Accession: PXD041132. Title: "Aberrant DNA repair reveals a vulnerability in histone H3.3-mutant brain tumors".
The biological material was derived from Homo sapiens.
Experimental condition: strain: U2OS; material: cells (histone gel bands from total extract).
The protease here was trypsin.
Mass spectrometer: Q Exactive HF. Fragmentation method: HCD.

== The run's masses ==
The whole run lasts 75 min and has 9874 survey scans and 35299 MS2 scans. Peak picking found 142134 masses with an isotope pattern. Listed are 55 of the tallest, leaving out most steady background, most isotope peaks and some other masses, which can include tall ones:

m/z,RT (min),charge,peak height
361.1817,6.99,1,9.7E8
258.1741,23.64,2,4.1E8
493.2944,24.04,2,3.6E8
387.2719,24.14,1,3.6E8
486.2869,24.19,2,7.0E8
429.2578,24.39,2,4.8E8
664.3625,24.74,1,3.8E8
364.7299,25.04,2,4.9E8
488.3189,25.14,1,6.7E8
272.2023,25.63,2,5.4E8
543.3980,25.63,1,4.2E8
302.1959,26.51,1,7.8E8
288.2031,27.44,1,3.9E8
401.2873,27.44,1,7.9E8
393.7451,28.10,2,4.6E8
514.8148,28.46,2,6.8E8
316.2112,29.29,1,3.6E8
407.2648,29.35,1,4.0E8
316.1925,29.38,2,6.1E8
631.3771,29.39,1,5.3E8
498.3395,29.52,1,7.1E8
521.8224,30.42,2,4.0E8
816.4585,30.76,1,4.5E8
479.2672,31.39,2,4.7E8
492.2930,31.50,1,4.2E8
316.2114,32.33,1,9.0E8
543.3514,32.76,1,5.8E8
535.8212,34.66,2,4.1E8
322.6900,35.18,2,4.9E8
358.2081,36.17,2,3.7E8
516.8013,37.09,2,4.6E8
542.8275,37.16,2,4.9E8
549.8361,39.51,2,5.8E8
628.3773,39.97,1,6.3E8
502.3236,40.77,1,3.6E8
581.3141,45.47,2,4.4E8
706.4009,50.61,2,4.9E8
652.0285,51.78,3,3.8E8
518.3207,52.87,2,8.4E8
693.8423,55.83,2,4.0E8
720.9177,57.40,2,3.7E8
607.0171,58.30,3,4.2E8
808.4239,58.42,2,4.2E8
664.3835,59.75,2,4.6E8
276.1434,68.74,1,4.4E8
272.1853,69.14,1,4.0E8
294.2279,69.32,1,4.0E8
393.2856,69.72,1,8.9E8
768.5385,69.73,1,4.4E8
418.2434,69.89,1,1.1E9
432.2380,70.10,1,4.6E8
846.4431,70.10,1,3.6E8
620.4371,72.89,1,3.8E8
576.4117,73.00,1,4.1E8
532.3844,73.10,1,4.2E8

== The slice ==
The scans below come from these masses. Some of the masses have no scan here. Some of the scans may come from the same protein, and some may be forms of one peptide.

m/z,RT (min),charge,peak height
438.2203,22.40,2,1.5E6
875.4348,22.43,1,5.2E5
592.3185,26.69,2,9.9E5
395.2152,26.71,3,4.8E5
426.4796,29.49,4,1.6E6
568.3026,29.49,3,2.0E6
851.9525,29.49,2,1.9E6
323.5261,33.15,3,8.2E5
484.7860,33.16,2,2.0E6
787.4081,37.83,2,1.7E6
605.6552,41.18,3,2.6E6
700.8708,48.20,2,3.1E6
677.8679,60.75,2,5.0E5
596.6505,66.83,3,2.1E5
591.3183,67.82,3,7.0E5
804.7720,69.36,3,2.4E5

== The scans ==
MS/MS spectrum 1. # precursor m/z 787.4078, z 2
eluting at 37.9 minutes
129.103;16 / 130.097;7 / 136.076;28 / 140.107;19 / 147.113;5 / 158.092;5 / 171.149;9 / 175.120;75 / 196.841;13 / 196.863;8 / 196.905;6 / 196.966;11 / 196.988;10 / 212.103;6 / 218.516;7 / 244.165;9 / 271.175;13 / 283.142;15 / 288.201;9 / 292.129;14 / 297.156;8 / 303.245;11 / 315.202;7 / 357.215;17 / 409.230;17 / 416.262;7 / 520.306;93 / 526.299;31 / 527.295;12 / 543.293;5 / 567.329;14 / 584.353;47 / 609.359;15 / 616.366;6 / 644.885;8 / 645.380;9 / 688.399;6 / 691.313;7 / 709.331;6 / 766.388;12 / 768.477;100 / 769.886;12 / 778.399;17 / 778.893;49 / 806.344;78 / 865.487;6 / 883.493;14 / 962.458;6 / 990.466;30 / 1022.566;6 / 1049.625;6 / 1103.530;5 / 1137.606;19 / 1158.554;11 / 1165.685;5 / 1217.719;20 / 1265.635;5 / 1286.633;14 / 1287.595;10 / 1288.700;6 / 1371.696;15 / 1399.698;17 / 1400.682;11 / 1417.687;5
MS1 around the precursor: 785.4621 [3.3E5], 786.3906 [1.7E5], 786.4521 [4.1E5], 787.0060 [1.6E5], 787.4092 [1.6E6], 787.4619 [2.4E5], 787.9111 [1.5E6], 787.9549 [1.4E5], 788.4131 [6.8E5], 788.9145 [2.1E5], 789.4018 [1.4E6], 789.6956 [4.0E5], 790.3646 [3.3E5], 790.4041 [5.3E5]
Peak labels:
* 136.076 = imm(Y)
* 158.092 = y1-NH3
* 175.120 = y1
* 271.175 = y2-NH3
* 288.201 = y2
* 292.129 = b3
* 297.156 = PAQ internal
* 416.262 = y3
* 520.306 = y8++
* 567.329 = y5-NH3
* 584.353 = y5
* 691.313 = b6
* 768.477 = y6
* 778.399 = precursor-H2O++
* 778.893 = precursor-NH3++
* 806.344 = b7
* 865.487 = y7-H2O
* 883.493 = y7
* 990.466 = b8
* 1022.566 = y8-NH3
* 1137.606 = y9-NH3
* 1158.554 = b10
* 1286.633 = b11
* 1371.696 = a12
* 1399.698 = b12
Top candidate: GAYQDRDK[Propionyl]PAQIR
Match probability: 90%
Protein: T-complex protein 1 subunit delta (CCT4, P50991)

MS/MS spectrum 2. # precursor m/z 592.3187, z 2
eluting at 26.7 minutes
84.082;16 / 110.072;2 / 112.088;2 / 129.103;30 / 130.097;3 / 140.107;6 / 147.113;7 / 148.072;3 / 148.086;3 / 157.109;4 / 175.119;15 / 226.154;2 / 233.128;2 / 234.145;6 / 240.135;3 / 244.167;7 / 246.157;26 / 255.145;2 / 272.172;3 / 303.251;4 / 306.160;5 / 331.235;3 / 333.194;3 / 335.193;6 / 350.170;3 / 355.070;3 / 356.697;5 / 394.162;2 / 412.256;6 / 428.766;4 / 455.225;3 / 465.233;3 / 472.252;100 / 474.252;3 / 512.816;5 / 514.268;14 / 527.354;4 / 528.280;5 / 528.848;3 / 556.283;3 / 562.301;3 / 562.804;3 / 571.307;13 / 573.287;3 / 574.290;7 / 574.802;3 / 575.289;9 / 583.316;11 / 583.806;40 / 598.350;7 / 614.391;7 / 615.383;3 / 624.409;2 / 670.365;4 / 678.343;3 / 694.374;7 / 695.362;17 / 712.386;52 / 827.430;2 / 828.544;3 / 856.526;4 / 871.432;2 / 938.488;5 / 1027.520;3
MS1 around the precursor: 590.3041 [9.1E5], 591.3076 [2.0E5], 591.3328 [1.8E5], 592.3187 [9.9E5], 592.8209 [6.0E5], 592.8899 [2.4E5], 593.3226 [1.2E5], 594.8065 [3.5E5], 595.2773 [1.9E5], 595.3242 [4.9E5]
Peak labels:
* 112.088 = imm(R-NH3)
* 157.109 = y1-H2O
* 175.119 = y1
* 246.157 = y2
* 356.697 = b7++
* 455.225 = y4-NH3
* 472.252 = y4
* 514.268 = y10++
* 583.316 = precursor-H2O++
* 583.806 = precursor-NH3++
* 694.374 = b7-H2O
* 695.362 = b7-NH3
* 712.386 = b7
* 871.432 = y9
* 938.488 = b9
Top candidate: RRGVGADPEAR
Match probability: 98%
Protein: Ribosomal RNA processing protein 1 homolog A (RRP1, P56182)

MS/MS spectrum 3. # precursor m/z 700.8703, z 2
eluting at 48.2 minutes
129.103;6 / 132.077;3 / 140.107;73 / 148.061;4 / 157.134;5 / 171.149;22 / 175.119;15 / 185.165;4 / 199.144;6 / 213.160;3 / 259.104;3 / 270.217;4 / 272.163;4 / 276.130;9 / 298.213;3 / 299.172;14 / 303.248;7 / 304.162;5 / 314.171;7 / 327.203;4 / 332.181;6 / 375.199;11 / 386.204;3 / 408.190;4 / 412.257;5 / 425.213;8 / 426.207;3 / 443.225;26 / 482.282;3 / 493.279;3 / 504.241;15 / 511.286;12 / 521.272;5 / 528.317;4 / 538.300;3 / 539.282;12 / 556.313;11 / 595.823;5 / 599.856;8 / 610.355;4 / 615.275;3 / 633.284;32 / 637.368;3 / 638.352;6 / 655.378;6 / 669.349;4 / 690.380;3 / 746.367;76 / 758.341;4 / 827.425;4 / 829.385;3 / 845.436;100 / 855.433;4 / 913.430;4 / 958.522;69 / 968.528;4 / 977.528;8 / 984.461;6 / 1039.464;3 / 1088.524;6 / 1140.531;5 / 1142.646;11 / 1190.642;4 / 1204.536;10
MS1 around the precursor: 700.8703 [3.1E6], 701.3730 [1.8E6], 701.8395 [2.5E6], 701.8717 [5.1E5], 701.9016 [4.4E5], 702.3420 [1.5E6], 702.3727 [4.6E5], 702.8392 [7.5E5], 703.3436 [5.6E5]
Peak labels:
* 175.119 = y1
* 185.165 = LV-CO internal
* 213.160 = LV internal
* 259.104 = b3
* 270.217 = K[Propionyl]L-CO internal
* 298.213 = K[Propionyl]L internal
* 299.172 = NK[Propionyl] internal
* 304.162 = y2
* 375.199 = y3
* 386.204 = SNK[Propionyl] internal
* 412.257 = NK[Propionyl]L internal
* 425.213 = b4-H2O
* 443.225 = b4
* 504.241 = y4
* 528.317 = a5
* 538.300 = b5-H2O
* 539.282 = b5-NH3
* 556.313 = b5
* 615.275 = y5-H2O
* 633.284 = y5
* 637.368 = b6-H2O
* 638.352 = b6-NH3
* 655.378 = b6
* 746.367 = y6
* 827.425 = y7-H2O
* 845.436 = y7
* 958.522 = y8
* 1142.646 = y9
Top candidate: GSNK[Propionyl]LVIEEAER
Match probability: 90%
Protein: T-complex protein 1 subunit delta (CCT4, P50991)

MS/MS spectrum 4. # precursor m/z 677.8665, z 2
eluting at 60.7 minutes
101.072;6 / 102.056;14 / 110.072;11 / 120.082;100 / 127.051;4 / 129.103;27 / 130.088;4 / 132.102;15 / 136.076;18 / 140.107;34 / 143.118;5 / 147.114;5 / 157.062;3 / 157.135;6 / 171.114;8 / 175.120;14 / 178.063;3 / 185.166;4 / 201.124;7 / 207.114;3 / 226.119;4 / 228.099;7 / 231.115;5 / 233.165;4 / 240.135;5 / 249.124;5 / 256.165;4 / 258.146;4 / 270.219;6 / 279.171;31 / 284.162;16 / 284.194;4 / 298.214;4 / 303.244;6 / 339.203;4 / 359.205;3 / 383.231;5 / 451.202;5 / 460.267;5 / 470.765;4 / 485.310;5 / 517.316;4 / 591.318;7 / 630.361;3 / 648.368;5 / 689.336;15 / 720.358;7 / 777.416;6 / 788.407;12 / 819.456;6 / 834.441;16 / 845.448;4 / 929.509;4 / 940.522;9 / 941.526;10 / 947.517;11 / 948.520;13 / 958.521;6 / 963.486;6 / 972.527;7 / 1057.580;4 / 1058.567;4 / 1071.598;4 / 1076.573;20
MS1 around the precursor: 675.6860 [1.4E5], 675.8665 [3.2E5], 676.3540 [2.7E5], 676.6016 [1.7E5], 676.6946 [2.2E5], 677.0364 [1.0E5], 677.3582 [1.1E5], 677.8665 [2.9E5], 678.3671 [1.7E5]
Peak labels:
* 102.056 = imm(E)
* 120.082 = imm(F)
* 132.102 = y1
* 136.076 = imm(Y)
* 143.118 = a2
* 171.114 = b2
* 240.135 = b3-H2O
* 258.146 = b3
* 279.171 = y2
* 339.203 = b4-H2O
* 485.310 = b5
* 630.361 = b6-H2O
* 648.368 = b6
* 777.416 = b7
* 834.441 = b8
* 929.509 = b9-H2O
* 947.517 = b9
* 948.520 = b9 isotope
* 1058.567 = b10-H2O
* 1076.573 = b10
Top candidate: IGSVKYEGIEFI
Match probability: 99%
Protein: Soluble calcium-activated nucleotidase 1 (CANT1, Q8WVQ1)

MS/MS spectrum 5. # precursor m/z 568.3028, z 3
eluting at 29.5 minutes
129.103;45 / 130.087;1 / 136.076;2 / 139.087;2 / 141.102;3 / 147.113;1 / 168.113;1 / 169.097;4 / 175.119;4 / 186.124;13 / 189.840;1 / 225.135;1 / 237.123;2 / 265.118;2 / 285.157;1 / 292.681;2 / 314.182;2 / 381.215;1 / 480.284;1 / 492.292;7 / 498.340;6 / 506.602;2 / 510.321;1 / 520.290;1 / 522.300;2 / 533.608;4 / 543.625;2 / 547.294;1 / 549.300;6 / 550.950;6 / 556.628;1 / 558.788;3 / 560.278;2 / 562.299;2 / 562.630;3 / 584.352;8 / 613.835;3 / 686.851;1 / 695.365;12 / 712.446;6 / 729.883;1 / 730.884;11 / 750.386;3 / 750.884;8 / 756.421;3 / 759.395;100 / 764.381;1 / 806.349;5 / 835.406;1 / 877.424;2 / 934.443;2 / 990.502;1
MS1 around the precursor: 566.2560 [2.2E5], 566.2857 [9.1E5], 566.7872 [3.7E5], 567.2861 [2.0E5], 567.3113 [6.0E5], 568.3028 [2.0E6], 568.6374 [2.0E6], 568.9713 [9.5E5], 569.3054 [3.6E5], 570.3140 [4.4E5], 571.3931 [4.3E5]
Peak labels:
* 136.076 = imm(Y)
* 168.113 = b2-H2O
* 169.097 = b2-NH3
* 175.119 = y1
* 186.124 = b2
* 225.135 = b3-H2O
* 292.681 = y5++
* 314.182 = b4
* 492.292 = y8++
* 506.602 = y13+++
* 549.300 = y14+++
* 560.278 = b10++
* 562.299 = precursor-H2O+++
* 562.630 = precursor-NH3+++
* 584.352 = y5
* 613.835 = y10++
* 686.851 = y11-NH3++
* 695.365 = y11++
* 712.446 = y6
* 730.884 = y12++
* 750.386 = y13-H2O++
* 750.884 = y13-NH3++
* 759.395 = y13++
Top candidate: GKGAYQDRDKPAQIR
Match probability: 99%
Protein: T-complex protein 1 subunit delta (CCT4, P50991)

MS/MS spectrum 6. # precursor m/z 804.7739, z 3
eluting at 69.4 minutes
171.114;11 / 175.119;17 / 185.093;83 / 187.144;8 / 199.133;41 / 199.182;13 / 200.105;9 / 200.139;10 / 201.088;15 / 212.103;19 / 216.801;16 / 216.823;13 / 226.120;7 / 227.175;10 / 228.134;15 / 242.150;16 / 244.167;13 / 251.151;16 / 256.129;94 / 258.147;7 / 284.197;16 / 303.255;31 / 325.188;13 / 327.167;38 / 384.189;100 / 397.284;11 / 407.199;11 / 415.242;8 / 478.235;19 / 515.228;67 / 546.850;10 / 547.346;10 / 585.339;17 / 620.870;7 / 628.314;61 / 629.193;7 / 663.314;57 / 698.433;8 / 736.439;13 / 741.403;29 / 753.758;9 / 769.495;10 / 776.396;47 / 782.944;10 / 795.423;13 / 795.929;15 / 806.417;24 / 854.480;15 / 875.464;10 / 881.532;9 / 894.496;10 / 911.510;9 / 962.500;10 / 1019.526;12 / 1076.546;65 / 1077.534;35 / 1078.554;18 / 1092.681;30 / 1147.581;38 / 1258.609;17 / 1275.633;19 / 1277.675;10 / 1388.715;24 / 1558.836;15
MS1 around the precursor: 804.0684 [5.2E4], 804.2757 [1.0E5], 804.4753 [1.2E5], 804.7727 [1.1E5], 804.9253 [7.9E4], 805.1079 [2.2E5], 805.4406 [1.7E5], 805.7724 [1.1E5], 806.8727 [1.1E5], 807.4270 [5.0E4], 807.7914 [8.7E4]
Peak labels:
* 171.114 = LG internal
* 185.093 = b2
* 199.182 = LL-CO internal
* 200.105 = QA internal
* 227.175 = LL internal
* 228.134 = a3
* 242.150 = LQ internal
* 256.129 = b3
* 258.147 = y2-H2O
* 284.197 = LLG internal
* 327.167 = b4
* 384.189 = b5
* 397.284 = LLLG internal
* 407.199 = y3
* 478.235 = y4
* 515.228 = b6
* 628.314 = b7
* 663.314 = y6
* 741.403 = b8
* 776.396 = y7
* 854.480 = b9
* 875.464 = y8
* 911.510 = b10
* 962.500 = y9
* 1019.526 = y10
* 1076.546 = y11
* 1147.581 = y12
* 1258.609 = y13-NH3
* 1275.633 = y13
* 1388.715 = y14
* 1558.836 = y16
Top candidate: [Acetyl]-AAAAGMLLLGLLQAGGSVLGQAMEK
Match probability: 99%
Protein: Lanosterol 14-alpha demethylase (CYP51A1, Q16850)

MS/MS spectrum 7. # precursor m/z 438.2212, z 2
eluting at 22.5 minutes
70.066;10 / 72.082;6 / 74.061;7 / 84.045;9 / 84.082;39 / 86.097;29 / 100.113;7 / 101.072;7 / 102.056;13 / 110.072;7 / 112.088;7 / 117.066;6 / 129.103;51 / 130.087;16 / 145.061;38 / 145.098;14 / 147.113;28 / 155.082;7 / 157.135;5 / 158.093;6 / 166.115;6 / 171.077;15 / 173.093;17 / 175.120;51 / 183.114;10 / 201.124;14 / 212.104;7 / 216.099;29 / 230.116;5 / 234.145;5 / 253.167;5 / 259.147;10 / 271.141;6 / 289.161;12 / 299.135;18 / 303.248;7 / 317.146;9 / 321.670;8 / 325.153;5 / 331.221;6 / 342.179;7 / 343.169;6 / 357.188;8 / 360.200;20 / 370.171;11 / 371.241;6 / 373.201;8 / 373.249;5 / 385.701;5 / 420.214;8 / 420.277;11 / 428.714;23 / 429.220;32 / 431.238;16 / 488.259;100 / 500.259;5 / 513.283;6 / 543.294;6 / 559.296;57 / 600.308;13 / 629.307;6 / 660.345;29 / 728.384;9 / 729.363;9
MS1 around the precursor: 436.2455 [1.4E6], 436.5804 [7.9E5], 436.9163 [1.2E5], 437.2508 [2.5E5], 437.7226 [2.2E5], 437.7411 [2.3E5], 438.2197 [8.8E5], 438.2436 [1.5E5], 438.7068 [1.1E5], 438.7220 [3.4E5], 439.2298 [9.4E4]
Peak labels:
* 74.061 = imm(T)
* 112.088 = imm(R-NH3)
* 117.066 = a2
* 145.061 = b2
* 145.098 = AT-CO internal
* 155.082 = AT-H2O internal
* 158.093 = y1-NH3
* 173.093 = AT internal
* 175.120 = y1
* 212.104 = GAT-H2O internal
* 216.099 = b3
* 230.116 = GAT internal
* 271.141 = AGAA internal
* 289.161 = y3
* 299.135 = b4-H2O
* 317.146 = b4
* 321.670 = y8-H2O++
* 357.188 = y9-H2O++
* 360.200 = y4
* 370.171 = b5-H2O
* 385.701 = y10-H2O++
* 429.220 = precursor-H2O++
* 431.238 = y5
* 488.259 = y6
* 559.296 = y7
* 660.345 = y8
Top candidate: SGATAGAAGGR
Match probability: 99%
Protein: T-complex protein 1 subunit delta (CCT4, P50991)

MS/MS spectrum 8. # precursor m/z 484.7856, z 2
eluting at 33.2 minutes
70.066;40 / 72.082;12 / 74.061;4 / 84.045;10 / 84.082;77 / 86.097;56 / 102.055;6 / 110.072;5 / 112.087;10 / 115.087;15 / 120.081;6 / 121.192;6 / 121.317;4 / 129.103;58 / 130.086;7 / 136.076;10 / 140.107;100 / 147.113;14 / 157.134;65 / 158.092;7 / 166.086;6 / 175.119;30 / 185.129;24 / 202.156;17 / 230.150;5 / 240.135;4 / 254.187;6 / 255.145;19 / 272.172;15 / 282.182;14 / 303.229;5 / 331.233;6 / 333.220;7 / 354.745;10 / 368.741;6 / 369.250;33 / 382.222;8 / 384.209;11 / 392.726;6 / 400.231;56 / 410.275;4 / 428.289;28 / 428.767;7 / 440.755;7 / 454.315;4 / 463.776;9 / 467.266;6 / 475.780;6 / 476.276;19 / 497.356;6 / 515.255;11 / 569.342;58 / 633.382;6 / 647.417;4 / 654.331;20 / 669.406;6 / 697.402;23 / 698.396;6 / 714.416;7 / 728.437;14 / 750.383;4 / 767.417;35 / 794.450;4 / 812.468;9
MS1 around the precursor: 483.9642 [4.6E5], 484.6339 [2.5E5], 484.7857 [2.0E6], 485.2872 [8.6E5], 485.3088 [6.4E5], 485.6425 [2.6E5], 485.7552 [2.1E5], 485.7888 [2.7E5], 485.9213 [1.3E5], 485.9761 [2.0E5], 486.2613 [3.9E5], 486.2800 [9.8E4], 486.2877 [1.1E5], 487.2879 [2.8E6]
Peak labels:
* 70.066 = imm(P)
* 84.045 = imm(Q-NH3)
* 86.097 = imm(L/I)
* 112.087 = imm(R-NH3)
* 157.134 = a2
* 158.092 = y1-NH3
* 175.119 = y1
* 185.129 = b2
* 255.145 = y2-NH3
* 272.172 = y2
* 382.222 = y3-H2O
* 384.209 = y6-NH3++
* 392.726 = y6++
* 400.231 = y3
* 440.755 = y7-NH3++
* 454.315 = b4
* 475.780 = precursor-H2O++
* 476.276 = precursor-NH3++
* 515.255 = y4
* 569.342 = b5
* 654.331 = y5-NH3
* 669.406 = a6
* 697.402 = b6
* 767.417 = y6-NH3
* 794.450 = b7
Top candidate: ALLRDQPR
Match probability: 98%
Protein: Ribosomal RNA processing protein 1 homolog A (RRP1, P56182)

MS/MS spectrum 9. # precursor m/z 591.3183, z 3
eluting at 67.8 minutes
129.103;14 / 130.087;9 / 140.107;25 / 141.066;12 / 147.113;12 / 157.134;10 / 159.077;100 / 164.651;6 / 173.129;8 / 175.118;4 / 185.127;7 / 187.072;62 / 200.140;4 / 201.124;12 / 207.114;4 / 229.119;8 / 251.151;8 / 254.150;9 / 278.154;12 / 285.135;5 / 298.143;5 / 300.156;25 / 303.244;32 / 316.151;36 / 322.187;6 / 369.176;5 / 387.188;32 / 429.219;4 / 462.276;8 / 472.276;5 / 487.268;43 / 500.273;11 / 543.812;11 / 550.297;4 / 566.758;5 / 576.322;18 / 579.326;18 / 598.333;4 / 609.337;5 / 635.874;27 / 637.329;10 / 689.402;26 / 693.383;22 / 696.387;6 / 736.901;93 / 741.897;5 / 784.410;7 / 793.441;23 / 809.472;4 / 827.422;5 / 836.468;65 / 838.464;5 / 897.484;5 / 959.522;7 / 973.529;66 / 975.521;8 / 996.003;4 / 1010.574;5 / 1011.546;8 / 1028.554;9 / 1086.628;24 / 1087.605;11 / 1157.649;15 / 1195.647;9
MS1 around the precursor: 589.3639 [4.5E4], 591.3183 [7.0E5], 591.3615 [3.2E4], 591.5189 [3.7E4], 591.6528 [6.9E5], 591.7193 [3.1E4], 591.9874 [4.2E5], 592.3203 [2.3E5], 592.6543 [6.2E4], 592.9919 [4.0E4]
Peak labels:
* 129.103 = y1-H2O
* 130.087 = y1-NH3
* 147.113 = y1
* 157.134 = AL-CO internal
* 159.077 = a2
* 173.129 = LS-CO internal
* 185.127 = AL internal
* 187.072 = b2
* 201.124 = LS internal
* 229.119 = DL internal
* 251.151 = LH internal
* 278.154 = y2
* 285.135 = HF internal
* 300.156 = b3
* 316.151 = LSD internal
* 322.187 = ALH internal
* 369.176 = b4-H2O
* 387.188 = b4
* 462.276 = y3
* 487.268 = y7++
* 543.812 = y8++
* 576.322 = y4
* 579.326 = y9++
* 635.874 = y10++
* 689.402 = y5
* 693.383 = y11++
* 736.901 = y12++
* 793.441 = y13++
* 836.468 = y6
* 973.529 = y7
* 1157.649 = y9
Top candidate: DALSDLALHFLNK[Propionyl]MK
Match probability: 90%
Protein: T-complex protein 1 subunit delta (CCT4, P50991)

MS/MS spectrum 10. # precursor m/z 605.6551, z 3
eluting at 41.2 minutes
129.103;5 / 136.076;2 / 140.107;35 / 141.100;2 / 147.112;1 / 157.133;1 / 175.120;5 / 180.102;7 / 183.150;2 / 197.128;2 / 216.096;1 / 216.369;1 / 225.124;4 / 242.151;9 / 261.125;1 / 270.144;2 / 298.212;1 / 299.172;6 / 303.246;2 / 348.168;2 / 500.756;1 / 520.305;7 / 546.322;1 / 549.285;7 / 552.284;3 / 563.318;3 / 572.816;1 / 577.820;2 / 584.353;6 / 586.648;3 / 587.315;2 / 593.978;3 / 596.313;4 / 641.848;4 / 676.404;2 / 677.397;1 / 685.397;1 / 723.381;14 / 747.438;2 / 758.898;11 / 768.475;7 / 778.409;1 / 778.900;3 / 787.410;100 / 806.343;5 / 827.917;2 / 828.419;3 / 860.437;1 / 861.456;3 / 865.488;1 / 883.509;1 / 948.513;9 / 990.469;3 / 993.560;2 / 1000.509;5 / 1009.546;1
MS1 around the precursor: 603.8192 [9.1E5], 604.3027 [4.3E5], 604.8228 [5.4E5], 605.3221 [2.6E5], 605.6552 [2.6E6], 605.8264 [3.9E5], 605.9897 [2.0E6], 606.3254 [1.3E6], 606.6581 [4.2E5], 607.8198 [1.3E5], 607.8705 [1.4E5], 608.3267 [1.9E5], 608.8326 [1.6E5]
Against scan 5, this peptide measures about 112.06 Da heavier. Shared peaks include scan 5's y1 and y5. Shifted by that mass, divided by the ion's charge: that scan's y14+++ to 586.648.
Peak labels:
* 136.076 = imm(Y)
* 175.120 = y1
* 225.124 = b2-NH3
* 242.151 = b2
* 299.172 = b3
* 520.305 = y8++
* 577.820 = y9++
* 584.353 = y5
* 586.648 = y14+++
* 641.848 = y10++
* 723.381 = y11++
* 758.898 = y12++
* 768.475 = y6
* 778.409 = y13-H2O++
* 778.900 = y13-NH3++
* 787.410 = y13++
* 865.488 = y7-H2O
* 883.509 = y7
Top candidate: GK[Propionyl]GAYQDRDK[Propionyl]PAQIR
Match probability: 90%
Protein: T-complex protein 1 subunit delta (CCT4, P50991)

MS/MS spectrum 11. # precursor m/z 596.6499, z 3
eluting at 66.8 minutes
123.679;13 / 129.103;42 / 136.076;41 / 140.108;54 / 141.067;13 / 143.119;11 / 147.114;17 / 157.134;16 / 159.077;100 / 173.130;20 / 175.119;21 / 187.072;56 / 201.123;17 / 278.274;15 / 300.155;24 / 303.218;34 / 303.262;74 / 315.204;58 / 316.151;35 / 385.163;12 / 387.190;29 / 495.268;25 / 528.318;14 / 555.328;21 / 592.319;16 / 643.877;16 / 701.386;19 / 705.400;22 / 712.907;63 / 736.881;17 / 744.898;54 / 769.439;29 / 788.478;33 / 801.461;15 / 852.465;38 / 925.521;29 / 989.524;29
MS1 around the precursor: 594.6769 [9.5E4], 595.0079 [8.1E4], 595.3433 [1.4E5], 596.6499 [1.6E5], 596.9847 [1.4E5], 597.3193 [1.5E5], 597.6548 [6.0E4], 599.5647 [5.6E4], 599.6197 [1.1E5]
Against scan 9, the neutral mass is about 15.99 Da heavier. Shared peaks include that scan's b2, b3, b4 and y1. Moved by the same mass, divided by the ion's charge: scan 9's y4 to 592.319, y5 to 705.400, y6 to 852.465, y7 to 989.524, y7++ to 495.268.
Peak labels:
* 129.103 = y1-H2O
* 147.114 = y1
* 159.077 = a2
* 187.072 = b2
* 300.155 = b3
* 316.151 = LSD internal
* 387.190 = b4
* 495.268 = y7++
* 528.318 = y4-CH4SO
* 592.319 = y4
* 643.877 = y10++
* 701.386 = y11++
* 705.400 = y5
* 712.907 = y12-CH4SO++
* 744.898 = y12++
* 852.465 = y6
* 989.524 = y7
Top candidate: DALSDLALHFLNK[Propionyl]M[Oxidation]K
Match probability: 85%
Not ruled out: another sequence or form (15%)
Protein: T-complex protein 1 subunit delta (CCT4, P50991)

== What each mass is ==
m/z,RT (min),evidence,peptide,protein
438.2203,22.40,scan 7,SGATAGAAGGR,CCT4
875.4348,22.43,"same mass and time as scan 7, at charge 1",SGATAGAAGGR,CCT4
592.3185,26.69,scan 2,RRGVGADPEAR,RRP1
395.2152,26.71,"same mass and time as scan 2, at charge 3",RRGVGADPEAR,RRP1
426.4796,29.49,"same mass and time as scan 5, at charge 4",GKGAYQDRDKPAQIR,CCT4
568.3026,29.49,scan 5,GKGAYQDRDKPAQIR,CCT4
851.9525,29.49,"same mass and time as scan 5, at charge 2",GKGAYQDRDKPAQIR,CCT4
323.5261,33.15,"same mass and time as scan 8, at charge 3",ALLRDQPR,RRP1
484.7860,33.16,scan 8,ALLRDQPR,RRP1
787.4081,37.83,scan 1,GAYQDRDK[Propionyl]PAQIR,CCT4
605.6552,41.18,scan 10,GK[Propionyl]GAYQDRDK[Propionyl]PAQIR,CCT4
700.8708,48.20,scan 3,GSNK[Propionyl]LVIEEAER,CCT4
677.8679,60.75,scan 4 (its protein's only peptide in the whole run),IGSVKYEGIEFI,CANT1 (rests on one peptide)
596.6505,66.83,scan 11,DALSDLALHFLNK[Propionyl]M[Oxidation]K,CCT4
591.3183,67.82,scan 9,DALSDLALHFLNK[Propionyl]MK,CCT4
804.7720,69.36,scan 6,[Acetyl]-AAAAGMLLLGLLQAGGSVLGQAMEK,CYP51A1

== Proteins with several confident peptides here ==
- Scans 1, 3, 5, 7, 9, 10 and 11: 5 peptides of T-complex protein 1 subunit delta (CCT4, P50991). These scans cover residues 9-34, 307-321 and 392-403 of its 539 residues.
- Scans 2 and 8: 2 peptides of Ribosomal RNA processing protein 1 homolog A (RRP1, P56182). These scans cover residues 393-403 and 416-423 of its 461 residues.